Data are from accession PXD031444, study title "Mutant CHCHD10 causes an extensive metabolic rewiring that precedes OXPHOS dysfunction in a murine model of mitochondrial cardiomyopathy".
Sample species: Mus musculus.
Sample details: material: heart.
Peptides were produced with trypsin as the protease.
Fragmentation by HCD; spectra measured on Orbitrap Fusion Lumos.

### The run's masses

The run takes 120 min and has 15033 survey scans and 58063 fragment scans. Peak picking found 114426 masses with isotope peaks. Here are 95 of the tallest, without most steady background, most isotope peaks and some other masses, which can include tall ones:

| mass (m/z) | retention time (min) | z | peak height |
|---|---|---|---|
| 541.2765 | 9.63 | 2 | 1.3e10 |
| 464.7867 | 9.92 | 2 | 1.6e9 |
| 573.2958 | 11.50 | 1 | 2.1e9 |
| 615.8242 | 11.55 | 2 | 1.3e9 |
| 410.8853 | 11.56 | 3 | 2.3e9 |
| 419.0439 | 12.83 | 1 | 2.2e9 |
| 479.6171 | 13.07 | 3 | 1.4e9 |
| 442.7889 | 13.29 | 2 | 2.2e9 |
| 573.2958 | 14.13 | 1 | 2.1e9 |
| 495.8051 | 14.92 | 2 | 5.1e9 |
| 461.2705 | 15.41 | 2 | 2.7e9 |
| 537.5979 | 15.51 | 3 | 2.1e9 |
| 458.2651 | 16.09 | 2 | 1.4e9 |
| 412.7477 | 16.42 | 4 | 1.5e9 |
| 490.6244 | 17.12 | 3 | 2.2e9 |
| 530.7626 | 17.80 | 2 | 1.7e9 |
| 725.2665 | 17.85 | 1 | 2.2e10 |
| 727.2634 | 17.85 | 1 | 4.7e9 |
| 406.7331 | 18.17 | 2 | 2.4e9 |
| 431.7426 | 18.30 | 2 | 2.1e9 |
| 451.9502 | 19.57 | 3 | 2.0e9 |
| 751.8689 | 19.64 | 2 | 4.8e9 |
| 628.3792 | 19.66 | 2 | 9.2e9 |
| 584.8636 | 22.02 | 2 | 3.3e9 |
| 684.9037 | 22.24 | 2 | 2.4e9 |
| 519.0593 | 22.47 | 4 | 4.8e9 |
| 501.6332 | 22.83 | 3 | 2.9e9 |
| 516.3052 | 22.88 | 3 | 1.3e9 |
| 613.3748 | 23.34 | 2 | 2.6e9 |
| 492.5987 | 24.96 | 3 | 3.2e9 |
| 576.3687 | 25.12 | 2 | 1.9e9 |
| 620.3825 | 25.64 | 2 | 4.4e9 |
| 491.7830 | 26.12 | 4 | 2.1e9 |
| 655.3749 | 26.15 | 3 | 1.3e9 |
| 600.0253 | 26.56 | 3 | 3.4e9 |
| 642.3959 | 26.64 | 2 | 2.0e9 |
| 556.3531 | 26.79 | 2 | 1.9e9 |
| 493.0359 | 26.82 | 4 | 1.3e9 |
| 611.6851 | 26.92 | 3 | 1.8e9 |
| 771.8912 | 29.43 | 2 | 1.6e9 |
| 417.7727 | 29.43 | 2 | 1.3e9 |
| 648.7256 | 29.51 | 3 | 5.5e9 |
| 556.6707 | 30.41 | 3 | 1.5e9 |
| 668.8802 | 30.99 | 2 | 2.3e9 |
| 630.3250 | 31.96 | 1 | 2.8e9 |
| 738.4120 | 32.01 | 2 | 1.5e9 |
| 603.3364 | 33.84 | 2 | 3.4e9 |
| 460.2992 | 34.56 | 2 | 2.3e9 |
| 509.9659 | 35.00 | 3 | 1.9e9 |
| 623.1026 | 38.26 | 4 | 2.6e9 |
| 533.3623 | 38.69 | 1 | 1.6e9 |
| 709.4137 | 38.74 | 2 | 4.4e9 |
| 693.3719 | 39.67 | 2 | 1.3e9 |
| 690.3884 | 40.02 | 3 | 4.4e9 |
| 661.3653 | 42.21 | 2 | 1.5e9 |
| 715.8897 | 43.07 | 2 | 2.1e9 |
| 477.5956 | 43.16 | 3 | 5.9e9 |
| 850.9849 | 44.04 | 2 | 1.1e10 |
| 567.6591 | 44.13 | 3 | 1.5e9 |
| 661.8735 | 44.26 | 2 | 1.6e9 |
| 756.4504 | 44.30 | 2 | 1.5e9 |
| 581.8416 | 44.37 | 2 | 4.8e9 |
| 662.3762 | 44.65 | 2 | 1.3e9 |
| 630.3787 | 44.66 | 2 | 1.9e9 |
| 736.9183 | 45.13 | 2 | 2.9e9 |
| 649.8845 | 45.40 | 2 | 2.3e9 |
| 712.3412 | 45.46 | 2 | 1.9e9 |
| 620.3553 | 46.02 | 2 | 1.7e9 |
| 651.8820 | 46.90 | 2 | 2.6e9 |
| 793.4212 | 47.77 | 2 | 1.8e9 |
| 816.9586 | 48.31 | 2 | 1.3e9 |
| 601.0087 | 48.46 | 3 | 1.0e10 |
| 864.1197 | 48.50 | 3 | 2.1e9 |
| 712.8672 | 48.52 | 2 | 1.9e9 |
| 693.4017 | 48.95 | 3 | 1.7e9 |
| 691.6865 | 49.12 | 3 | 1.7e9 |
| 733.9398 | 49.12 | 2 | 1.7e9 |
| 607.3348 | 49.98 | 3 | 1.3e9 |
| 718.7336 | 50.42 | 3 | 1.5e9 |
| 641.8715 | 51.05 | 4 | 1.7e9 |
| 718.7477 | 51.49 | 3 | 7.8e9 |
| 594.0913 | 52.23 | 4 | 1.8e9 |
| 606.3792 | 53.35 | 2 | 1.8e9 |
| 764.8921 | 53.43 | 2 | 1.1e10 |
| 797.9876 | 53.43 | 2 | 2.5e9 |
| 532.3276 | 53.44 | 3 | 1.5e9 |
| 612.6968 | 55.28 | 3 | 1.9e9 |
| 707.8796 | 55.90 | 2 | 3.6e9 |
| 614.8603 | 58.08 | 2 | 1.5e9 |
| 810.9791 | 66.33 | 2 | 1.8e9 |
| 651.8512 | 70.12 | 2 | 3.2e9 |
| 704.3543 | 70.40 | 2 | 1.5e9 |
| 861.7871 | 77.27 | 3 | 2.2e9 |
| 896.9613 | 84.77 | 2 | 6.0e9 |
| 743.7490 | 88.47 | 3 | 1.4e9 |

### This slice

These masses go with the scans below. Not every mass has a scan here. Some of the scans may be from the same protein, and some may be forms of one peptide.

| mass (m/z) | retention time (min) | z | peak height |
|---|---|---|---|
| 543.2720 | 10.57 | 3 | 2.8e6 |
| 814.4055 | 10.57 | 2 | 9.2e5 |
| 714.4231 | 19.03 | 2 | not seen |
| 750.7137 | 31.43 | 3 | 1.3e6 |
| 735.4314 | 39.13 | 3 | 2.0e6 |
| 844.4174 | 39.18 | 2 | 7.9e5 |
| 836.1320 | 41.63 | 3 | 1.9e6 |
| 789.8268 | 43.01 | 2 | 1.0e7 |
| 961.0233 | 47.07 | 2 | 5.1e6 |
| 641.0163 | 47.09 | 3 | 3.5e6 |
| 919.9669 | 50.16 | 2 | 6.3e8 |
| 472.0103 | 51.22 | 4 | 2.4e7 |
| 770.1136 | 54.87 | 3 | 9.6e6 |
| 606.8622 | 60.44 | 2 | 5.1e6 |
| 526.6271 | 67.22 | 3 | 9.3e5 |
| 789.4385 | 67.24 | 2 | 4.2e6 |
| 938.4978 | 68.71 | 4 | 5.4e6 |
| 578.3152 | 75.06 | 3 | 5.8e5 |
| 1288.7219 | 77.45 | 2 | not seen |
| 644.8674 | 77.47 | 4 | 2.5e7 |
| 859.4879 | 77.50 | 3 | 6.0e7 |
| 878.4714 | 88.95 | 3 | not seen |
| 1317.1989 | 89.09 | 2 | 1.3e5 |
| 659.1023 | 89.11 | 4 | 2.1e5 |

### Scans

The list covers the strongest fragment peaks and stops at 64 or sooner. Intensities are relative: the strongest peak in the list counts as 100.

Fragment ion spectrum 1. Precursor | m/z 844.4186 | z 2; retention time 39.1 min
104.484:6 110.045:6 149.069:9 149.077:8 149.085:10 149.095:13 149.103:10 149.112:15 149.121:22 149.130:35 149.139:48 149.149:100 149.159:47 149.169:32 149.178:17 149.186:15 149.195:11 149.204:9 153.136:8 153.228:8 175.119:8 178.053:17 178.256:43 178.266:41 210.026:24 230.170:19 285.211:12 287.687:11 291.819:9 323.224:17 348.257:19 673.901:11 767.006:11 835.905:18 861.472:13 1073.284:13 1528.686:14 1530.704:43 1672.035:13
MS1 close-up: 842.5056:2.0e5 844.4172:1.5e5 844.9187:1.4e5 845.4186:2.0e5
Proposed peptides: unassigned

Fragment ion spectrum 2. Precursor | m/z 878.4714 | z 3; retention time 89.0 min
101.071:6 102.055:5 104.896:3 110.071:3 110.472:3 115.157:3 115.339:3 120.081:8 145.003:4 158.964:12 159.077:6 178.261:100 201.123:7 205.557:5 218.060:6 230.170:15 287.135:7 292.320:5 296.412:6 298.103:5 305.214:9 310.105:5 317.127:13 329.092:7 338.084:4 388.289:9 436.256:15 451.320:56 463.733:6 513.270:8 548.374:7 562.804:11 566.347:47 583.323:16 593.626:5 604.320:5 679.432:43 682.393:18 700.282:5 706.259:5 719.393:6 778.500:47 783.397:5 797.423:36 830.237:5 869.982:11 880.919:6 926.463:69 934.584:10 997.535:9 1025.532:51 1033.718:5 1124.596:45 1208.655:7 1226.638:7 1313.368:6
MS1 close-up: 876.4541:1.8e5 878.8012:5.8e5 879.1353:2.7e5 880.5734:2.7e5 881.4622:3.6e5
Proposed peptides:
- [TMTpro]-MFVDEVVTGQEC[Carbamidomethyl]GVVLDK[TMTpro] (90%)
Peak labels:
101.071 6 Imm-Q
102.055 5 Imm-E
104.896 3 ?
110.071 3 ?
110.472 3 ?
115.157 3 ?
115.339 3 ?
120.081 8 Imm-F
145.003 4 ?
158.964 12 ?
159.077 6 int TG
178.261 100 ?
201.123 7 int VT
205.557 5 ?
218.060 6 int C[Carbamidomethyl]G
230.170 15 ?
287.135 7 int TGQ
292.320 5 ?
296.412 6 ?
298.103 5 ?
305.214 9 tag ion
310.105 5 ?
317.127 13 int C[Carbamidomethyl]GV
329.092 7 ?
338.084 4 ?
388.289 9 ?
436.256 15 b1
451.320 56 y1
463.733 6 ?
513.270 8 ?
548.374 7 ?
562.804 11 ?
566.347 47 y2
583.323 16 b2
593.626 5 ?
604.320 5 ?
679.432 43 y3
682.393 18 b3
700.282 5 ?
706.259 5 ?
719.393 6 ?
778.500 47 y4
783.397 5 ?
797.423 36 b4
830.237 5 ?
869.982 11 ?
880.919 6 ?
926.463 69 b5
934.584 10 y6
997.535 9 a6
1025.532 51 b6
1033.718 5 ?
1124.596 45 b7
1208.655 7 ?
1226.638 7 ?
1313.368 6 ?

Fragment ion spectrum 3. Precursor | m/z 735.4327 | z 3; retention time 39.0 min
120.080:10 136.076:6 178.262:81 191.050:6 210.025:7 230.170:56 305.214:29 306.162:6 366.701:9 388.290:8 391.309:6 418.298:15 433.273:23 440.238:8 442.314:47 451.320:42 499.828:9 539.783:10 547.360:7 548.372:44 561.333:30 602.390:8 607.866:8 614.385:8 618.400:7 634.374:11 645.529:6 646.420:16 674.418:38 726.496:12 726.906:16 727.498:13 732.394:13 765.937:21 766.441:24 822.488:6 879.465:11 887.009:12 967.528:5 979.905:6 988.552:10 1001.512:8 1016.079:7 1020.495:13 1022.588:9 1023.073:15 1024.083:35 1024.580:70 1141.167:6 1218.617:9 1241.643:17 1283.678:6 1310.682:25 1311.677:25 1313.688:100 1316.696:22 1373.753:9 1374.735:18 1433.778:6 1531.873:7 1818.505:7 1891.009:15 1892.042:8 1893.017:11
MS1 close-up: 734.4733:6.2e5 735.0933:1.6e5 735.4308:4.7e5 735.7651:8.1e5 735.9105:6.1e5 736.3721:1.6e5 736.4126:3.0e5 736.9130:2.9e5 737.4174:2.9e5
Proposed peptides:
- [TMTpro]-QAGIPK[TMTpro]EEEYK[TMTpro] (99%)
Peak labels:
120.080 10 ?
136.076 6 Imm-Y
178.262 81 ?
191.050 6 ?
210.025 7 ?
230.170 56 ?
305.214 29 tag ion
306.162 6 ?
366.701 9 ?
388.290 8 ?
391.309 6 ?
418.298 15 ?
433.273 23 b1
440.238 8 ?
442.314 47 ?
451.320 42 y1
499.828 9 ?
539.783 10 ?
547.360 7 ?
548.372 44 ?
561.333 30 b3
602.390 8 b6^2
607.866 8 ?
614.385 8 y2
618.400 7 ?
634.374 11 ?
645.529 6 ?
646.420 16 a4
674.418 38 b4
726.496 12 ?
726.906 16 ?
727.498 13 ?
732.394 13 ?
765.937 21 y7^2
766.441 24 y7^2 iso1
822.488 6 y8^2
879.465 11 ?
887.009 12 ?
967.528 5 ?
979.905 6 ?
988.552 10 ?
1001.512 8 y5
1016.079 7 ?
1020.495 13 ?
1022.588 9 ?
1023.073 15 ?
1024.083 35 ?
1024.580 70 ?
1141.167 6 ?
1218.617 9 ?
1241.643 17 ?
1283.678 6 ?
1310.682 25 ?
1311.677 25 ?
1313.688 100 ?
1316.696 22 ?
1373.753 9 ?
1374.735 18 ?
1433.778 6 ?
1531.873 7 ?
1818.505 7 ?
1891.009 15 ?
1892.042 8 ?
1893.017 11 ?

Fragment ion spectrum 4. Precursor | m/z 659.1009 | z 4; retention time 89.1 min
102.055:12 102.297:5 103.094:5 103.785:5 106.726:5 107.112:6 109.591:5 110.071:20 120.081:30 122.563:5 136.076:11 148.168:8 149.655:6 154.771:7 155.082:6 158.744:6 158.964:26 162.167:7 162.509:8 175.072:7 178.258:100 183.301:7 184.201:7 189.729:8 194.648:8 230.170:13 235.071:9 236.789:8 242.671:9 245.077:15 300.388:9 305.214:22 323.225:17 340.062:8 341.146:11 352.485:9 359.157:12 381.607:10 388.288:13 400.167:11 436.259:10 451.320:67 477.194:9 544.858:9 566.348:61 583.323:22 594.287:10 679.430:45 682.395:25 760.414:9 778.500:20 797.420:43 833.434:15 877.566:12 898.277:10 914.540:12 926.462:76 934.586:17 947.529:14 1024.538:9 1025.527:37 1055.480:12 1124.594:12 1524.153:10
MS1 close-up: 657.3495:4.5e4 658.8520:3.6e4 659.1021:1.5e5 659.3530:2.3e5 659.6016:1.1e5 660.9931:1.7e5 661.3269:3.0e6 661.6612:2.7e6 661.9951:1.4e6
Same neutral mass as scan 2, at another charge and at about the same time. Recurring here: scan 2's b5, b6, b7, y1, y2, y3, y4 and y6.
Proposed peptides:
- [TMTpro]-MFVDEVVTGQEC[Carbamidomethyl]GVVLDK[TMTpro] (99%)
Peak labels:
102.055 12 Imm-E
102.297 5 ?
103.094 5 ?
103.785 5 ?
106.726 5 ?
107.112 6 ?
109.591 5 ?
110.071 20 ?
120.081 30 Imm-F
122.563 5 ?
136.076 11 ?
148.168 8 ?
149.655 6 ?
154.771 7 ?
155.082 6 ?
158.744 6 ?
158.964 26 ?
162.167 7 ?
162.509 8 ?
175.072 7 ?
178.258 100 ?
183.301 7 ?
184.201 7 ?
189.729 8 ?
194.648 8 ?
230.170 13 ?
235.071 9 ?
236.789 8 ?
242.671 9 ?
245.077 15 int DE
300.388 9 ?
305.214 22 tag ion
323.225 17 ?
340.062 8 ?
341.146 11 ?
352.485 9 ?
359.157 12 ?
381.607 10 ?
388.288 13 ?
400.167 11 ?
436.259 10 b1
451.320 67 y1
477.194 9 ?
544.858 9 ?
566.348 61 y2
583.323 22 b2
594.287 10 ?
679.430 45 y3
682.395 25 b3
760.414 9 ?
778.500 20 y4
797.420 43 b4
833.434 15 ?
877.566 12 y5
898.277 10 ?
914.540 12 ?
926.462 76 b5
934.586 17 y6
947.529 14 ?
1024.538 9 ?
1025.527 37 b6
1055.480 12 ?
1124.594 12 b7
1524.153 10 ?

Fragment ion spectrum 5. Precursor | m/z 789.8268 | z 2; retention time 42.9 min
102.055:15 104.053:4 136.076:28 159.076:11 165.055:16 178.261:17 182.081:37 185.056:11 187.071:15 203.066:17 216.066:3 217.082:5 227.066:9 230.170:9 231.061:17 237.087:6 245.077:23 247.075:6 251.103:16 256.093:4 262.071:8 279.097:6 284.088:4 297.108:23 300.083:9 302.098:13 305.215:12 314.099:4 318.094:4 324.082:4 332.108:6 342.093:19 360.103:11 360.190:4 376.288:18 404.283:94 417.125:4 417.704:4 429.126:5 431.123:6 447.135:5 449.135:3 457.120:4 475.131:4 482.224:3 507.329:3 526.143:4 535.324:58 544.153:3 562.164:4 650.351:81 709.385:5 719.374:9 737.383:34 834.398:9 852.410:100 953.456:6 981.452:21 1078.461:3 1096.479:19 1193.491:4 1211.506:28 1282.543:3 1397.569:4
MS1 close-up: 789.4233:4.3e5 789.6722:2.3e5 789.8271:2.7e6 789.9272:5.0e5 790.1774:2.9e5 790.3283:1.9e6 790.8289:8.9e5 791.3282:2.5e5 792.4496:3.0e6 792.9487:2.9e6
Proposed peptides:
- [TMTpro]-VMDSDEDDADY (99%)
Peak labels:
102.055 15 Imm-E
104.053 4 Imm-M
136.076 28 Imm-Y
159.076 11 int DA-CO
165.055 16 ?
178.261 17 ?
182.081 37 y1
185.056 11 int DS-H2O
187.071 15 int DA
203.066 17 int DS
216.066 3 ?
217.082 5 int DE-CO
227.066 9 int DE-H2O
230.170 9 ?
231.061 17 int DD
237.087 6 ?
245.077 23 int DE
247.075 6 int MD
251.103 16 ?
256.093 4 ?
262.071 8 ?
279.097 6 y2-H2O
284.088 4 ?
297.108 23 y2
300.083 9 int DSD-H2O
302.098 13 int DDA
305.215 12 tag ion
314.099 4 int SDE-H2O
318.094 4 int DSD
324.082 4 ?
332.108 6 int SDE
342.093 19 int DED-H2O
360.103 11 int DED
360.190 4 ?
376.288 18 a1
404.283 94 b1
417.125 4 int DDAD
417.704 4 ?
429.126 5 ?
431.123 6 ?
447.135 5 int DSDE
449.135 3 int MDSD
457.120 4 ?
475.131 4 int DEDD
482.224 3 ?
507.329 3 a2
526.143 4 ?
535.324 58 b2
544.153 3 ?
562.164 4 ?
650.351 81 b3
709.385 5 a4
719.374 9 b4-H2O
737.383 34 b4
834.398 9 b5-H2O
852.410 100 b5
953.456 6 a6
981.452 21 b6
1078.461 3 b7-H2O
1096.479 19 b7
1193.491 4 b8-H2O
1211.506 28 b8
1282.543 3 b9
1397.569 4 b10

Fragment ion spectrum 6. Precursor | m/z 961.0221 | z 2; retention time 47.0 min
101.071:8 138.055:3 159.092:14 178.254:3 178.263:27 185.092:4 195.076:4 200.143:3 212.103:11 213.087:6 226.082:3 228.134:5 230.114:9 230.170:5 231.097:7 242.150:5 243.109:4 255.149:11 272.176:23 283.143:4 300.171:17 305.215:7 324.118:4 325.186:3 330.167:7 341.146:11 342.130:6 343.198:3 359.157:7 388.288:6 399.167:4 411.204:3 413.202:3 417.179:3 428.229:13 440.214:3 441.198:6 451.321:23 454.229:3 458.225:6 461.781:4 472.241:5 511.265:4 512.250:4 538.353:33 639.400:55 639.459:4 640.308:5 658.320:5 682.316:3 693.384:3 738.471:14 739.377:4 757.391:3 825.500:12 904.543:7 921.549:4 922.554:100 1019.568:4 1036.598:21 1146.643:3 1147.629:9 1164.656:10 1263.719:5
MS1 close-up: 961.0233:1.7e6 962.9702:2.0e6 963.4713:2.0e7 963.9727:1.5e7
Proposed peptides:
- WLQTEVQNPSVTSK[TMTpro] (99%)
Peak labels:
101.071 8 Imm-Q
138.055 3 ?
159.092 14 Imm-W
178.254 3 ?
178.263 27 ?
185.092 4 int PS
195.076 4 ?
200.143 3 ?
212.103 11 int NP
213.087 6 int TE-H2O
226.082 3 ?
228.134 5 int VQ
230.114 9 int QT
230.170 5 ?
231.097 7 int TE
242.150 5 int LQ
243.109 4 int QN
255.149 11 ?
272.176 23 a2
283.143 4 ?
300.171 17 b2
305.215 7 tag ion
324.118 4 ?
325.186 3 int LQT-H2O
330.167 7 int TEV
341.146 11 int QTE-H2O
342.130 6 ?
343.198 3 int LQT
359.157 7 int QTE
388.288 6 ?
399.167 4 ?
411.204 3 b3-NH3
413.202 3 ?
417.179 3 ?
428.229 13 b3
440.214 3 ?
441.198 6 ?
451.321 23 y1
454.229 3 ?
458.225 6 int QTEV
461.781 4 ?
472.241 5 int LQTE
511.265 4 b4-H2O
512.250 4 b4-NH3
538.353 33 y2
639.400 55 y3
639.459 4 ?
640.308 5 b5-H2O
658.320 5 b5
682.316 3 ?
693.384 3 ?
738.471 14 y4
739.377 4 b6-H2O
757.391 3 b6
825.500 12 y5
904.543 7 y6-H2O
921.549 4 ?
922.554 100 y6
1019.568 4 y7-NH3
1036.598 21 y7
1146.643 3 y8-H2O
1147.629 9 y8-NH3
1164.656 10 y8
1263.719 5 y9

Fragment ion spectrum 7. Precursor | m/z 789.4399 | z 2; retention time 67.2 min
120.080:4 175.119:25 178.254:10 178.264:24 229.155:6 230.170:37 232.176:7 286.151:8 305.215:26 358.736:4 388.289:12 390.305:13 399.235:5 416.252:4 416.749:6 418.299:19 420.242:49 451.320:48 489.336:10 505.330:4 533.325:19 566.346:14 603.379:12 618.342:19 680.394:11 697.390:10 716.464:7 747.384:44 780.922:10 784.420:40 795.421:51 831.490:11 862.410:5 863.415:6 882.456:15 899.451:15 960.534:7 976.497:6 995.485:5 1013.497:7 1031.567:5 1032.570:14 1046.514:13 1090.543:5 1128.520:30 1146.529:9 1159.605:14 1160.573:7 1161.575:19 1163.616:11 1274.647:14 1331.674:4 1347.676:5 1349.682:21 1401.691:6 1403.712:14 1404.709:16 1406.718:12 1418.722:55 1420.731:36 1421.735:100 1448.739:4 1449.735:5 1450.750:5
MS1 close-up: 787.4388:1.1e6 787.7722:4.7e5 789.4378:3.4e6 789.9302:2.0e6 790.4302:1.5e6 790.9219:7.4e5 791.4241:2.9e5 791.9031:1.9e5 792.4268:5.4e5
Proposed peptides:
- [TMTpro]-LANIDEAMLQR (99%)
Peak labels:
120.080 4 ?
175.119 25 y1
178.254 10 ?
178.264 24 ?
229.155 6 ?
230.170 37 ?
232.176 7 ?
286.151 8 y2-NH3
305.215 26 tag ion
358.736 4 ?
388.289 12 ?
390.305 13 a1
399.235 5 y3-NH3
416.252 4 ?
416.749 6 ?
418.299 19 b1
420.242 49 ?
451.320 48 ?
489.336 10 b2
505.330 4 ?
533.325 19 ?
566.346 14 ?
603.379 12 b3
618.342 19 y5
680.394 11 ?
697.390 10 ?
716.464 7 b4
747.384 44 y6
780.922 10 precursor-NH3^2
784.420 40 ?
795.421 51 ?
831.490 11 b5
862.410 5 y7
863.415 6 ?
882.456 15 ?
899.451 15 ?
960.534 7 b6
976.497 6 ?
995.485 5 ?
1013.497 7 ?
1031.567 5 b7
1032.570 14 ?
1046.514 13 ?
1090.543 5 ?
1128.520 30 ?
1146.529 9 ?
1159.605 14 ?
1160.573 7 y10
1161.575 19 ?
1163.616 11 ?
1274.647 14 ?
1331.674 4 ?
1347.676 5 ?
1349.682 21 ?
1401.691 6 ?
1403.712 14 ?
1404.709 16 ?
1406.718 12 ?
1418.722 55 ?
1420.731 36 ?
1421.735 100 ?
1448.739 4 ?
1449.735 5 ?
1450.750 5 ?
Likely co-fragmented peptide: [TMTpro]-DLFDSMDK[TMTpro] (2+, m/z 789.92): y1 451.320, b2 533.325, y2 566.346, b3 680.394, y3 697.390, y4 784.420, b4 795.421, b5 882.456, y5 899.451, b6 1013.497, y6 1046.514, b7 1128.520, y7 1159.605

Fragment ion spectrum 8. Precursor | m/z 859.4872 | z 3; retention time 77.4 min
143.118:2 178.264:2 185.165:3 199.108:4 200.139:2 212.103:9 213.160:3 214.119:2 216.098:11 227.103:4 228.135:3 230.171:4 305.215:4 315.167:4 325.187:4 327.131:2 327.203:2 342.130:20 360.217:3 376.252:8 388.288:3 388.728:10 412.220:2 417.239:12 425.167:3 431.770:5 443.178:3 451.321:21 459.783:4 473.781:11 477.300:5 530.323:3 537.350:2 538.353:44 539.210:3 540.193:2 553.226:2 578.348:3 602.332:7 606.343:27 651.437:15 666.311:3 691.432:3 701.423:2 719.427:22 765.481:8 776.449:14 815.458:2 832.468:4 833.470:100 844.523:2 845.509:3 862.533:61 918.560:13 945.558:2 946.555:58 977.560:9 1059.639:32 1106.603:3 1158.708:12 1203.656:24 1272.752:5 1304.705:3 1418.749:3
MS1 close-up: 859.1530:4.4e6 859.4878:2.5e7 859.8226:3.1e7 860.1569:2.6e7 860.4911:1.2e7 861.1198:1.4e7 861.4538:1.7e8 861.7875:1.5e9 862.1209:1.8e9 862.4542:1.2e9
Proposed peptides:
- [TMTpro]-ATEIGGILVNTPEDPNLSK[TMTpro] (99%)
Peak labels:
143.118 2 ?
178.264 2 ?
185.165 3 int LV-CO
199.108 4 int TP
200.139 2 int NL-CO
212.103 9 int PN
213.160 3 int LV
214.119 2 int VN
216.098 11 int NT
227.103 4 int PE
228.135 3 int NL
230.171 4 ?
305.215 4 tag ion
315.167 4 int VNT
325.187 4 int PNL
327.131 2 int DPN
327.203 2 int LVN
342.130 20 int PED
360.217 3 ?
376.252 8 b1
388.288 3 ?
388.728 10 ?
412.220 2 int VNTP
417.239 12 ?
425.167 3 ?
431.770 5 y5^2
443.178 3 int TPED
451.321 21 y1
459.783 4 ?
473.781 11 ?
477.300 5 b2
530.323 3 ?
537.350 2 ?
538.353 44 y2
539.210 3 ?
540.193 2 ?
553.226 2 int PEDPN
578.348 3 a3
602.332 7 y8^2
606.343 27 b3
651.437 15 y3
666.311 3 int PEDPNL
691.432 3 a4
701.423 2 b4-H2O
719.427 22 b4
765.481 8 y4
776.449 14 b5
815.458 2 b6-H2O
832.468 4 ?
833.470 100 b6
844.523 2 y5-H2O
845.509 3 y5-NH3
862.533 61 y5
918.560 13 a7
945.558 2 ?
946.555 58 b7
977.560 9 y6
1059.639 32 b8
1106.603 3 y7
1158.708 12 b9
1203.656 24 y8
1272.752 5 b10
1304.705 3 y9
1418.749 3 y10

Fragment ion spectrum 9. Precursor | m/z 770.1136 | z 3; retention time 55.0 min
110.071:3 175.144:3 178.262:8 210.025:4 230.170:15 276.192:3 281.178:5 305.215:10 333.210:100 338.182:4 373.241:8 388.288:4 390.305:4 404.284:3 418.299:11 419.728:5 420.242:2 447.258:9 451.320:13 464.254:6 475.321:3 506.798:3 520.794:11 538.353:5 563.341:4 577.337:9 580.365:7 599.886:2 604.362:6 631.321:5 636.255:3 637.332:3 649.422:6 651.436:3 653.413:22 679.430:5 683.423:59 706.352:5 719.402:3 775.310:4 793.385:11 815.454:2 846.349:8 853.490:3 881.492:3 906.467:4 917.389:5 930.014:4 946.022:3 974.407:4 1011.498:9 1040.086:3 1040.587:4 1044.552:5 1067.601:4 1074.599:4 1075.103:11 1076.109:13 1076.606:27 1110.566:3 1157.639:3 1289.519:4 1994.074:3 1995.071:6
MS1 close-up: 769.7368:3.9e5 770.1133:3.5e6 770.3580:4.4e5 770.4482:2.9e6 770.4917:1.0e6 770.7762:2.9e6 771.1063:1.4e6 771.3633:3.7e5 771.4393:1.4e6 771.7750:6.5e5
Proposed peptides:
- [TMTpro]-LGEYEDVSK[TMTpro]VEK[TMTpro] (90%)
Peak labels:
110.071 3 ?
175.144 3 ?
178.262 8 ?
210.025 4 ?
230.170 15 ?
276.192 3 ?
281.178 5 ?
305.215 10 tag ion
333.210 100 ?
338.182 4 ?
373.241 8 ?
388.288 4 ?
390.305 4 a1
404.284 3 ?
418.299 11 b1
419.728 5 ?
420.242 2 ?
447.258 9 ?
451.320 13 y1
464.254 6 ?
475.321 3 b2
506.798 3 ?
520.794 11 ?
538.353 5 ?
563.341 4 y2-NH3
577.337 9 ?
580.365 7 y2
599.886 2 y5^2
604.362 6 b3
631.321 5 ?
636.255 3 ?
637.332 3 ?
649.422 6 y6^2
651.436 3 ?
653.413 22 ?
679.430 5 y3
683.423 59 ?
706.352 5 ?
719.402 3 ?
775.310 4 ?
793.385 11 ?
815.454 2 b9^2
846.349 8 ?
853.490 3 ?
881.492 3 ?
906.467 4 ?
917.389 5 ?
930.014 4 ?
946.022 3 y11^2
974.407 4 ?
1011.498 9 b6
1040.086 3 ?
1040.587 4 ?
1044.552 5 ?
1067.601 4 ?
1074.599 4 ?
1075.103 11 ?
1076.109 13 ?
1076.606 27 ?
1110.566 3 b7
1157.639 3 ?
1289.519 4 ?
1994.074 3 ?
1995.071 6 ?

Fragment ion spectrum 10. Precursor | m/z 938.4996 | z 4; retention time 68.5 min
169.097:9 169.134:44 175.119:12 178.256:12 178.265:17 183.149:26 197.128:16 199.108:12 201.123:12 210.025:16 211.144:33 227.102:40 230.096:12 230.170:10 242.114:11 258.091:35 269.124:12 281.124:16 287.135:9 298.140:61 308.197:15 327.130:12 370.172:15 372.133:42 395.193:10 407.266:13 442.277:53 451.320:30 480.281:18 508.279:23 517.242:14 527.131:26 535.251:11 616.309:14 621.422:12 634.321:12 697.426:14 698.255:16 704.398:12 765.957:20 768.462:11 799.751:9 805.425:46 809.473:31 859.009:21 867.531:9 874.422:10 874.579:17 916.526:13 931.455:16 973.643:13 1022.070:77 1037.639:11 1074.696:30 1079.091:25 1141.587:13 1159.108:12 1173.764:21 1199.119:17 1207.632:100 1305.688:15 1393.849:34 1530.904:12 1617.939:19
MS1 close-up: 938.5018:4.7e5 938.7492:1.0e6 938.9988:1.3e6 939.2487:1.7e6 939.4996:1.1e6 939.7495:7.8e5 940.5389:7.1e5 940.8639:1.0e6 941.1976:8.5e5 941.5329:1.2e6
Proposed peptides:
- VTGTQFPEAPLPVPC[Carbamidomethyl]NPNDVSHGYVTVK[TMTpro]PGIR (99%)
Peak labels:
169.097 9 int AP
169.134 44 int PV-CO
175.119 12 y1
178.256 12 ?
178.265 17 ?
183.149 26 int PL-CO
197.128 16 int PV
199.108 12 int PE-CO
201.123 12 b2
210.025 16 ?
211.144 33 int PL
227.102 40 int PE
230.096 12 int PC[Carbamidomethyl]-CO
230.170 10 ?
242.114 11 ?
258.091 35 int PC[Carbamidomethyl]
269.124 12 int GTQ-H2O
281.124 16 ?
287.135 9 int GTQ
298.140 61 int PEA
308.197 15 int PLP
327.130 12 int PND
370.172 15 ?
372.133 42 int PC[Carbamidomethyl]N
395.193 10 int PEAP
407.266 13 int PLPV
442.277 53 y4
451.320 30 ?
480.281 18 ?
508.279 23 int PEAPL
517.242 14 ?
527.131 26 ?
535.251 11 ?
616.309 14 b6-H2O
621.422 12 ?
634.321 12 b6
697.426 14 y10^2
698.255 16 int PC[Carbamidomethyl]NPND
704.398 12 ?
765.957 20 y11^2
768.462 11 ?
799.751 9 ?
805.425 46 y19^3
809.473 31 y12^2
859.009 21 y13^2
867.531 9 ?
874.422 10 ?
874.579 17 y5
916.526 13 y14^2
931.455 16 b9
973.643 13 y6
1022.070 77 y16^2
1037.639 11 ?
1074.696 30 y7
1079.091 25 y17^2
1141.587 13 b11
1159.108 12 y18^2
1173.764 21 y8
1199.119 17 y19-NH3^2
1207.632 100 y19^2
1305.688 15 y21^2
1393.849 34 y10
1530.904 12 y11
1617.939 19 y12

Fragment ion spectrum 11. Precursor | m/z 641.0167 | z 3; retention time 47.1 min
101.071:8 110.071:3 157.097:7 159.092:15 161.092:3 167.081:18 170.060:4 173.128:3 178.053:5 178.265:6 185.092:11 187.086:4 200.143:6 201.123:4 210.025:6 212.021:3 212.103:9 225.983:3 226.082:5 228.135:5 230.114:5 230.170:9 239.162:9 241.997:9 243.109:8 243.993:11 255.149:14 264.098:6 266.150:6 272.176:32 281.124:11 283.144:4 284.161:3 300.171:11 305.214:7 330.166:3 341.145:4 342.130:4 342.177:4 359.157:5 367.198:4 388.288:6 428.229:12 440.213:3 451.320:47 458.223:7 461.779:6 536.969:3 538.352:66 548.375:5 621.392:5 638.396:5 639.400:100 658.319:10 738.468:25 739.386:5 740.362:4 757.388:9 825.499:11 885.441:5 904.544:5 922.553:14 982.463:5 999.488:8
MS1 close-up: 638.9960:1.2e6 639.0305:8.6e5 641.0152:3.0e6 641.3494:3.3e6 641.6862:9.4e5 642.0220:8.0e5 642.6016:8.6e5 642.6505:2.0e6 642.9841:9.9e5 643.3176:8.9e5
Same neutral mass as scan 6, at another charge and at about the same time. The peaks in common include that scan's b5, b6, y1, y2, y3, y4, y5 and y6.
Proposed peptides:
- WLQTEVQNPSVTSK[TMTpro] (99%)
Peak labels:
101.071 8 Imm-Q
110.071 3 ?
157.097 7 int PS-CO
159.092 15 Imm-W
161.092 3 ?
167.081 18 int PS-H2O
170.060 4 ?
173.128 3 int VT-CO
178.053 5 ?
178.265 6 ?
185.092 11 int PS
187.086 4 ?
200.143 6 ?
201.123 4 int VT
210.025 6 ?
212.021 3 ?
212.103 9 int NP
225.983 3 ?
226.082 5 ?
228.135 5 int VQ
230.114 5 int QT
230.170 9 ?
239.162 9 ?
241.997 9 ?
243.109 8 int QN
243.993 11 ?
255.149 14 ?
264.098 6 ?
266.150 6 int PSV-H2O
272.176 32 a2
281.124 11 ?
283.144 4 ?
284.161 3 int PSV
300.171 11 b2
305.214 7 tag ion
330.166 3 int TEV
341.145 4 int QTE-H2O
342.130 4 ?
342.177 4 int VQN
359.157 5 int QTE
367.198 4 ?
388.288 6 ?
428.229 12 b3
440.213 3 ?
451.320 47 y1
458.223 7 int QTEV
461.779 6 y6^2
536.969 3 ?
538.352 66 y2
548.375 5 ?
621.392 5 y3-H2O
638.396 5 ?
639.400 100 y3
658.319 10 b5
738.468 25 y4
739.386 5 ?
740.362 4 b6-NH3
757.388 9 b6
825.499 11 y5
885.441 5 b7
904.544 5 y6-H2O
922.553 14 y6
982.463 5 b8-NH3
999.488 8 b8

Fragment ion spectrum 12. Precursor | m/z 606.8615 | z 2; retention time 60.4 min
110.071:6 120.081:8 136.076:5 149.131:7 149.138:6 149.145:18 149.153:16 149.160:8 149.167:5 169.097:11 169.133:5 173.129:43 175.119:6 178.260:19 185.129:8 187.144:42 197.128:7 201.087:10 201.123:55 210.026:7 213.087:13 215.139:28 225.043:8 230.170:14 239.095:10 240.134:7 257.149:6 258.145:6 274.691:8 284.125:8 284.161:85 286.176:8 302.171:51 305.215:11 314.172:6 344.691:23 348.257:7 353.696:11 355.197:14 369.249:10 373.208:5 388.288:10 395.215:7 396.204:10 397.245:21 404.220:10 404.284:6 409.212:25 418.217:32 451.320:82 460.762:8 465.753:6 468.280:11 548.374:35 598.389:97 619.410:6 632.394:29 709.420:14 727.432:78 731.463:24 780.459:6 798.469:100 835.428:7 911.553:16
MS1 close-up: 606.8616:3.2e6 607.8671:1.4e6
Proposed peptides:
- SLTIAEFK[TMTpro] (99%)
Peak labels:
110.071 6 ?
120.081 8 Imm-F
136.076 5 ?
149.131 7 ?
149.138 6 ?
149.145 18 ?
149.153 16 ?
149.160 8 ?
149.167 5 ?
169.097 11 ?
169.133 5 ?
173.129 43 a2
175.119 6 ?
178.260 19 ?
185.129 8 int IA
187.144 42 int LT-CO
197.128 7 int LT-H2O
201.087 10 int AE
201.123 55 b2
210.026 7 ?
213.087 13 ?
215.139 28 int LT
225.043 8 ?
230.170 14 ?
239.095 10 ?
240.134 7 ?
257.149 6 ?
258.145 6 ?
274.691 8 ?
284.125 8 ?
284.161 85 b3-H2O
286.176 8 int TIA
302.171 51 b3
305.215 11 tag ion
314.172 6 int IAE
344.691 23 ?
348.257 7 ?
353.696 11 ?
355.197 14 ?
369.249 10 ?
373.208 5 ?
388.288 10 ?
395.215 7 ?
396.204 10 ?
397.245 21 b4-H2O
404.220 10 ?
404.284 6 ?
409.212 25 ?
418.217 32 ?
451.320 82 y1
460.762 8 ?
465.753 6 ?
468.280 11 b5-H2O
548.374 35 ?
598.389 97 y2
619.410 6 ?
632.394 29 ?
709.420 14 y3-H2O
727.432 78 y3
731.463 24 ?
780.459 6 y4-H2O
798.469 100 y4
835.428 7 ?
911.553 16 y5

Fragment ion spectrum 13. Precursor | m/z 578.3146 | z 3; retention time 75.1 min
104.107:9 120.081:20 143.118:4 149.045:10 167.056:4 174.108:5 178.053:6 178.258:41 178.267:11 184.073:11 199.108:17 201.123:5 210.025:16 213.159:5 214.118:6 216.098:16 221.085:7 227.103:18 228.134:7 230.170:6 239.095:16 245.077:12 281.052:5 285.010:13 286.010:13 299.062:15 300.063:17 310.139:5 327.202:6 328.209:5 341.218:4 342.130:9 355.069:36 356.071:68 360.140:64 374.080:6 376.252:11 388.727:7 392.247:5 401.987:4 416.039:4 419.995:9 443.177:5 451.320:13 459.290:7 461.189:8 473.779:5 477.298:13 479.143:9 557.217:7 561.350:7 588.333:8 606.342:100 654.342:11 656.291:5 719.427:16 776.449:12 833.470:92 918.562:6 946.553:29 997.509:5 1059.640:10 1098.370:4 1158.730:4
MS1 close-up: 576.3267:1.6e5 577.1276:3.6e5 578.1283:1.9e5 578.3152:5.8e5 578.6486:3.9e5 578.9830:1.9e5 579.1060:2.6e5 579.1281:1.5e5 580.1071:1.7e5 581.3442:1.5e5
Compared with scan 8, this peptide measures about 843.52 Da lighter. Shared peaks include that scan's b1, b2, b3, b4, b5, b6, b7 and b8. Shifted by that mass: that scan's y8 to 360.140 (y3 here), y9 to 461.189 (y4 here).
Proposed peptides:
- [TMTpro]-ATEIGGILVNTPED (99%)
Peak labels:
104.107 9 ?
120.081 20 ?
143.118 4 ?
149.045 10 ?
167.056 4 ?
174.108 5 ?
178.053 6 ?
178.258 41 ?
178.267 11 ?
184.073 11 ?
199.108 17 int TP
201.123 5 ?
210.025 16 ?
213.159 5 int LV
214.118 6 int VN
216.098 16 int NT
221.085 7 ?
227.103 18 int PE
228.134 7 int IGG
230.170 6 ?
239.095 16 ?
245.077 12 y2-H2O
281.052 5 ?
285.010 13 ?
286.010 13 ?
299.062 15 ?
300.063 17 ?
310.139 5 ?
327.202 6 int LVN
328.209 5 ?
341.218 4 int IGGI
342.130 9 y3-H2O
355.069 36 ?
356.071 68 ?
360.140 64 y3
374.080 6 ?
376.252 11 b1
388.727 7 ?
392.247 5 ?
401.987 4 ?
416.039 4 ?
419.995 9 ?
443.177 5 y4-H2O
451.320 13 ?
459.290 7 b2-H2O
461.189 8 y4
473.779 5 ?
477.298 13 b2
479.143 9 ?
557.217 7 y5-H2O
561.350 7 ?
588.333 8 b3-H2O
606.342 100 b3
654.342 11 ?
656.291 5 y6-H2O
719.427 16 b4
776.449 12 b5
833.470 92 b6
918.562 6 a7
946.553 29 b7
997.509 5 ?
1059.640 10 b8
1098.370 4 ?
1158.730 4 ?

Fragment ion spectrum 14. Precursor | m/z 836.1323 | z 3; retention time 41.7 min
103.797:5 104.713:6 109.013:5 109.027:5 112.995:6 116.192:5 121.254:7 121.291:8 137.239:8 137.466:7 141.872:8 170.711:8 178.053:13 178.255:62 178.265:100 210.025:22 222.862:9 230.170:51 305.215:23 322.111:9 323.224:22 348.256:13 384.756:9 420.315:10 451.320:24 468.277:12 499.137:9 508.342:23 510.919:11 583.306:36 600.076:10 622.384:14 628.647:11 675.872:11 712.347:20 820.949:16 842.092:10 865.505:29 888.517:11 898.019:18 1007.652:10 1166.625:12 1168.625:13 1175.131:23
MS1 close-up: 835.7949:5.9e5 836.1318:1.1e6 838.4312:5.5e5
Proposed peptides:
- [TMTpro]-YDEPLGK[TMTpro]NDGSVNGK[TMTpro] isolated at M+1 (98%)
Peak labels:
103.797 5 ?
104.713 6 ?
109.013 5 ?
109.027 5 ?
112.995 6 ?
116.192 5 ?
121.254 7 ?
121.291 8 ?
137.239 8 ?
137.466 7 ?
141.872 8 ?
170.711 8 ?
178.053 13 ?
178.255 62 ?
178.265 100 ?
210.025 22 ?
222.862 9 ?
230.170 51 ?
305.215 23 tag ion
322.111 9 ?
323.224 22 ?
348.256 13 ?
384.756 9 ?
420.315 10 ?
451.320 24 y1
468.277 12 b1
499.137 9 ?
508.342 23 y2
510.919 11 ?
583.306 36 b2
600.076 10 ?
622.384 14 y3
628.647 11 ?
675.872 11 ?
712.347 20 b3
820.949 16 b9^2
842.092 10 ?
865.505 29 y6
888.517 11 y12-H2O^2
898.019 18 ?
1007.652 10 ?
1166.625 12 ?
1168.625 13 ?
1175.131 23 ?

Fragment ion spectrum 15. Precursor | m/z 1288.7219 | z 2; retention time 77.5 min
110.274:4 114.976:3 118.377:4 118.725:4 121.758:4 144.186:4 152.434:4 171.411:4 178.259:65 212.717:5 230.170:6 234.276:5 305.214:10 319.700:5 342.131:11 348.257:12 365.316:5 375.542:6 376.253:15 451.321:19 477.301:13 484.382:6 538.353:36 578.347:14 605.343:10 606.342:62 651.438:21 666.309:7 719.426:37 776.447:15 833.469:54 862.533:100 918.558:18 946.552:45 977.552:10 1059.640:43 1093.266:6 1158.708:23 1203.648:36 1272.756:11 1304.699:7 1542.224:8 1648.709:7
The same neutral mass as scan 8, at another charge and at about the same time. Shared peaks include scan 8's b10, y1, y2, y3, y5, y6, y8 and y9.
Proposed peptides:
- [TMTpro]-ATEIGGILVNTPEDPNLSK[TMTpro] (99%)
Peak labels:
110.274 4 ?
114.976 3 ?
118.377 4 ?
118.725 4 ?
121.758 4 ?
144.186 4 ?
152.434 4 ?
171.411 4 ?
178.259 65 ?
212.717 5 ?
230.170 6 ?
234.276 5 ?
305.214 10 tag ion
319.700 5 ?
342.131 11 int PED
348.257 12 a1
365.316 5 ?
375.542 6 ?
376.253 15 b1
451.321 19 y1
477.301 13 b2
484.382 6 ?
538.353 36 y2
578.347 14 a3
605.343 10 ?
606.342 62 b3
651.438 21 y3
666.309 7 int PEDPNL
719.426 37 b4
776.447 15 b5
833.469 54 b6
862.533 100 y5
918.558 18 a7
946.552 45 b7
977.552 10 y6
1059.640 43 b8
1093.266 6 ?
1158.708 23 b9
1203.648 36 y8
1272.756 11 b10
1304.699 7 y9
1542.224 8 ?
1648.709 7 ?

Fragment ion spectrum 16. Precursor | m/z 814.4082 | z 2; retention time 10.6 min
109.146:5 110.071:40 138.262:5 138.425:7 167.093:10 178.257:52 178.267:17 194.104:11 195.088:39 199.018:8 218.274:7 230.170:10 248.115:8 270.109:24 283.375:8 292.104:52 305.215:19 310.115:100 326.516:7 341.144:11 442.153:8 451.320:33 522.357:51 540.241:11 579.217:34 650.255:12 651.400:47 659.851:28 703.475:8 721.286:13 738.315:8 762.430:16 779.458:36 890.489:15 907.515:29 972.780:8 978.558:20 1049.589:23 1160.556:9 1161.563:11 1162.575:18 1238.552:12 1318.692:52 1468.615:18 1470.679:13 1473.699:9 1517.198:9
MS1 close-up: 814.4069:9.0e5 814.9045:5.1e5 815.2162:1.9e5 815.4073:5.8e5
Proposed peptides:
- HGDPGDAAQQEAK[TMTpro] (99%)
Peak labels:
109.146 5 ?
110.071 40 Imm-H
138.262 5 ?
138.425 7 ?
167.093 10 a2
178.257 52 ?
178.267 17 ?
194.104 11 ?
195.088 39 b2
199.018 8 ?
218.274 7 ?
230.170 10 ?
248.115 8 ?
270.109 24 int GDP
283.375 8 ?
292.104 52 b3-H2O
305.215 19 tag ion
310.115 100 b3
326.516 7 ?
341.144 11 int PGDA
442.153 8 ?
451.320 33 y1
522.357 51 y2
540.241 11 int PGDAAQ
579.217 34 b6
650.255 12 b7
651.400 47 y3
659.851 28 y10^2
703.475 8 ?
721.286 13 b8
738.315 8 ?
762.430 16 y4-NH3
779.458 36 y4
890.489 15 y5-NH3
907.515 29 y5
972.780 8 ?
978.558 20 y6
1049.589 23 y7
1160.556 9 ?
1161.563 11 ?
1162.575 18 ?
1238.552 12 ?
1318.692 52 y10
1468.615 18 ?
1470.679 13 ?
1473.699 9 ?
1517.198 9 ?

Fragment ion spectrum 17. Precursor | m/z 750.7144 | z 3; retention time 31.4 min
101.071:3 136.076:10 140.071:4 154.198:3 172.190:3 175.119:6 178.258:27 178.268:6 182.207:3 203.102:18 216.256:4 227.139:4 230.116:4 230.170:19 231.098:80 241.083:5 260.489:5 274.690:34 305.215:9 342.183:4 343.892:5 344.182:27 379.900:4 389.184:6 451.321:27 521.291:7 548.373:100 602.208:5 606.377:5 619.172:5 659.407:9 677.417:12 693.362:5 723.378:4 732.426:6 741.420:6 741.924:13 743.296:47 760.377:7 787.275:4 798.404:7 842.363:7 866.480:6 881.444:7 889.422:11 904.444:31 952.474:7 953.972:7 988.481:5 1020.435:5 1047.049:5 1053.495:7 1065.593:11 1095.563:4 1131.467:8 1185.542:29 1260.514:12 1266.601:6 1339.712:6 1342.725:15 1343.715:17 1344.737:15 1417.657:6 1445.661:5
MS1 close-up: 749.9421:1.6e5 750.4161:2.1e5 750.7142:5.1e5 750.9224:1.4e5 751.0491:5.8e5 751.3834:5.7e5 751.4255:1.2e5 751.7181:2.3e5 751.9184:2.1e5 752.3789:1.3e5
Proposed peptides:
- TEIVPDRDGSDPYQEPK[TMTpro] (99%)
Peak labels:
101.071 3 Imm-Q
136.076 10 Imm-Y
140.071 4 ?
154.198 3 ?
172.190 3 ?
175.119 6 ?
178.258 27 ?
178.268 6 ?
182.207 3 ?
203.102 18 a2
216.256 4 ?
227.139 4 ?
230.116 4 ?
230.170 19 ?
231.098 80 b2
241.083 5 ?
260.489 5 ?
274.690 34 y2^2
305.215 9 tag ion
342.183 4 ?
343.892 5 ?
344.182 27 b3
379.900 4 ?
389.184 6 int PYQ
451.321 27 y1
521.291 7 ?
548.373 100 y2
602.208 5 ?
606.377 5 ?
619.172 5 ?
659.407 9 y3-H2O
677.417 12 y3
693.362 5 ?
723.378 4 ?
732.426 6 ?
741.420 6 ?
741.924 13 ?
743.296 47 ?
760.377 7 ?
787.275 4 ?
798.404 7 y11^2
842.363 7 ?
866.480 6 ?
881.444 7 ?
889.422 11 ?
904.444 31 y13^2
952.474 7 ?
953.972 7 y14^2
988.481 5 ?
1020.435 5 ?
1047.049 5 ?
1053.495 7 b10-NH3
1065.593 11 y6
1095.563 4 ?
1131.467 8 ?
1185.542 29 b11
1260.514 12 ?
1266.601 6 ?
1339.712 6 ?
1342.725 15 ?
1343.715 17 ?
1344.737 15 ?
1417.657 6 a13
1445.661 5 b13

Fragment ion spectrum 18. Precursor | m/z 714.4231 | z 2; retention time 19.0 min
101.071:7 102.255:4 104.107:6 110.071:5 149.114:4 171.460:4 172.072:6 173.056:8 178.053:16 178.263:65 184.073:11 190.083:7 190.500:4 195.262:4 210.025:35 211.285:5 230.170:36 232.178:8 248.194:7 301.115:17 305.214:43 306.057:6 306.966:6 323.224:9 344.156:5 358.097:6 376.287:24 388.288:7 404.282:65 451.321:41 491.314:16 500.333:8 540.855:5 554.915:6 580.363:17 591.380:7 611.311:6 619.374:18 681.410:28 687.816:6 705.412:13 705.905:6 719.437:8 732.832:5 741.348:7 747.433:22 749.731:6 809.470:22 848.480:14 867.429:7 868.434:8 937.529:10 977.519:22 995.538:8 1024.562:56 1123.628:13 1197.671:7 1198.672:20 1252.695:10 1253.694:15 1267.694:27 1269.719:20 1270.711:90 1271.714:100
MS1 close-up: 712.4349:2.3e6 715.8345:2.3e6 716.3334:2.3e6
Proposed peptides:
- [TMTpro]-VSQQTEK[TMTpro] (99%)
Peak labels:
101.071 7 Imm-Q
102.255 4 ?
104.107 6 ?
110.071 5 ?
149.114 4 ?
171.460 4 ?
172.072 6 ?
173.056 8 ?
178.053 16 ?
178.263 65 ?
184.073 11 ?
190.083 7 ?
190.500 4 ?
195.262 4 ?
210.025 35 ?
211.285 5 ?
230.170 36 ?
232.178 8 ?
248.194 7 ?
301.115 17 ?
305.214 43 tag ion
306.057 6 ?
306.966 6 ?
323.224 9 ?
344.156 5 int SQQ
358.097 6 ?
376.287 24 a1
388.288 7 ?
404.282 65 b1
451.321 41 y1
491.314 16 b2
500.333 8 ?
540.855 5 ?
554.915 6 ?
580.363 17 y2
591.380 7 a3
611.311 6 ?
619.374 18 b3
681.410 28 y3
687.816 6 ?
705.412 13 precursor-H2O^2
705.905 6 precursor-NH3^2
719.437 8 a4
732.832 5 ?
741.348 7 ?
747.433 22 b4
749.731 6 ?
809.470 22 y4
848.480 14 b5
867.429 7 ?
868.434 8 ?
937.529 10 y5
977.519 22 b6
995.538 8 ?
1024.562 56 y6
1123.628 13 ?
1197.671 7 ?
1198.672 20 ?
1252.695 10 ?
1253.694 15 ?
1267.694 27 ?
1269.719 20 ?
1270.711 90 ?
1271.714 100 ?

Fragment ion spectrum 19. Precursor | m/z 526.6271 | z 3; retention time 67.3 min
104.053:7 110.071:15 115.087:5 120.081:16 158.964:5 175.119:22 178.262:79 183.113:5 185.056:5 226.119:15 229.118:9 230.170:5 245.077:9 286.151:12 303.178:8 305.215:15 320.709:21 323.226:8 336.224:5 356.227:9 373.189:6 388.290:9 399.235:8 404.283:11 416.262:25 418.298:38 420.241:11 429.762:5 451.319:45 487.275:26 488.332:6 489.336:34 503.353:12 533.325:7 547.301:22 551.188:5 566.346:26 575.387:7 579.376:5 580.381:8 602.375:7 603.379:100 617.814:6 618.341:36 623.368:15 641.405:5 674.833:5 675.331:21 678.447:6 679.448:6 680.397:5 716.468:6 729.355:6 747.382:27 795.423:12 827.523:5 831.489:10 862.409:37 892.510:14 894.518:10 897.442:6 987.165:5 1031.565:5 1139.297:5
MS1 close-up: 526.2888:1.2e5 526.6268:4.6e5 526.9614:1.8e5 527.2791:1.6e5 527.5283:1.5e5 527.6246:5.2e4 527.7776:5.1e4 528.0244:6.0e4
The same neutral mass as scan 7, in a different charge state and at about the same time. Shared peaks include that scan's b3, b4, b5, b7, y1, y5, y6 and y7.
Proposed peptides:
- [TMTpro]-LANIDEAMLQR (99%)
Peak labels:
104.053 7 Imm-M
110.071 15 ?
115.087 5 ?
120.081 16 ?
158.964 5 ?
175.119 22 y1
178.262 79 ?
183.113 5 ?
185.056 5 ?
226.119 15 ?
229.118 9 int ID
230.170 5 ?
245.077 9 int DE
286.151 12 y2-NH3
303.178 8 y2
305.215 15 tag ion
320.709 21 ?
323.226 8 ?
336.224 5 ?
356.227 9 ?
373.189 6 int MLQ
388.290 9 ?
399.235 8 y3-NH3
404.283 11 ?
416.262 25 y3
418.298 38 b1
420.241 11 ?
429.762 5 ?
451.319 45 ?
487.275 26 ?
488.332 6 ?
489.336 34 b2
503.353 12 ?
533.325 7 ?
547.301 22 y4
551.188 5 ?
566.346 26 ?
575.387 7 a3
579.376 5 ?
580.381 8 ?
602.375 7 ?
603.379 100 b3
617.814 6 ?
618.341 36 y5
623.368 15 ?
641.405 5 ?
674.833 5 ?
675.331 21 ?
678.447 6 ?
679.448 6 ?
680.397 5 ?
716.468 6 b4
729.355 6 ?
747.382 27 y6
795.423 12 ?
827.523 5 ?
831.489 10 b5
862.409 37 y7
892.510 14 ?
894.518 10 ?
897.442 6 ?
987.165 5 ?
1031.565 5 b7
1139.297 5 ?

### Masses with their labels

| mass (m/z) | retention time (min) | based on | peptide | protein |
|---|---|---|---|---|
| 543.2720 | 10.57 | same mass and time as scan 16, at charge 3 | HGDPGDAAQQEAK[TMTpro] | Pdcd5 |
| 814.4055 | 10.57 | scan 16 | HGDPGDAAQQEAK[TMTpro] | Pdcd5 |
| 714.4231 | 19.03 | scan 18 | [TMTpro]-VSQQTEK[TMTpro] | Pdcd5 |
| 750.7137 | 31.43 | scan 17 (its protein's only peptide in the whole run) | TEIVPDRDGSDPYQEPK[TMTpro] | Pcyt2 (rests on one peptide) |
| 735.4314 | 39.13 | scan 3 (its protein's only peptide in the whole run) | [TMTpro]-QAGIPK[TMTpro]EEEYK[TMTpro] | Trappc1 (rests on one peptide) |
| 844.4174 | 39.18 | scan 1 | unlabelled | - |
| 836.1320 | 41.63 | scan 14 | [TMTpro]-YDEPLGK[TMTpro]NDGSVNGK[TMTpro] isolated at M+1 | Tbcb |
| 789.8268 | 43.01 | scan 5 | [TMTpro]-VMDSDEDDADY | Pdcd5 |
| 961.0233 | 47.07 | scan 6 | WLQTEVQNPSVTSK[TMTpro] | Ephx2 |
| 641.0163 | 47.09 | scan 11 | WLQTEVQNPSVTSK[TMTpro] | Ephx2 |
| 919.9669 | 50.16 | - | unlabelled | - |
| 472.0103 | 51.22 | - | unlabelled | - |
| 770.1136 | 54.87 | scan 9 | [TMTpro]-LGEYEDVSK[TMTpro]VEK[TMTpro] | Tbcb |
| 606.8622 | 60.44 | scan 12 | SLTIAEFK[TMTpro] | Tbcb |
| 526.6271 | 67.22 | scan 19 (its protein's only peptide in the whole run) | [TMTpro]-LANIDEAMLQR | Rars1 (rests on one peptide) |
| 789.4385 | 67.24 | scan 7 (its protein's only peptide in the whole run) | [TMTpro]-LANIDEAMLQR | Rars1 (rests on one peptide) |
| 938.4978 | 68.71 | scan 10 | VTGTQFPEAPLPVPC[Carbamidomethyl]NPNDVSHGYVTVK[TMTpro]PGIR | Ephx2 |
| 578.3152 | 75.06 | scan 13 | [TMTpro]-ATEIGGILVNTPED | Ephx2 |
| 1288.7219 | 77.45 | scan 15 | [TMTpro]-ATEIGGILVNTPEDPNLSK[TMTpro] | Ephx2 |
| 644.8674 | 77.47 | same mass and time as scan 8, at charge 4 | [TMTpro]-ATEIGGILVNTPEDPNLSK[TMTpro] | Ephx2 |
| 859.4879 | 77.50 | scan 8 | [TMTpro]-ATEIGGILVNTPEDPNLSK[TMTpro] | Ephx2 |
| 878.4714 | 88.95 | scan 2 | [TMTpro]-MFVDEVVTGQEC[Carbamidomethyl]GVVLDK[TMTpro] | Aars1 |
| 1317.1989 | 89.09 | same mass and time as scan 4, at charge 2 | [TMTpro]-MFVDEVVTGQEC[Carbamidomethyl]GVVLDK[TMTpro] | Aars1 |
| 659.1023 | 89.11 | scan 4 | [TMTpro]-MFVDEVVTGQEC[Carbamidomethyl]GVVLDK[TMTpro] | Aars1 |

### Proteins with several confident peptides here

- Scans 5, 16 and 18: 3 peptides of Programmed cell death protein 5 (Pdcd5, P56812). These scans cover residues 21-33, 99-105 and 116-126 of its 126 residues.
- Scans 6, 8, 10, 11, 13 and 15: 4 peptides of Bifunctional epoxide hydrolase 2 (Ephx2, P34914). These scans cover residues 216-247, 421-439 and 540-553 of its 554 residues.
- Scans 9, 12 and 14: 3 peptides of Tubulin-folding cofactor B (Tbcb, Q9D1E6). These scans cover residues 31-38, 95-106 and 197-211 of its 244 residues.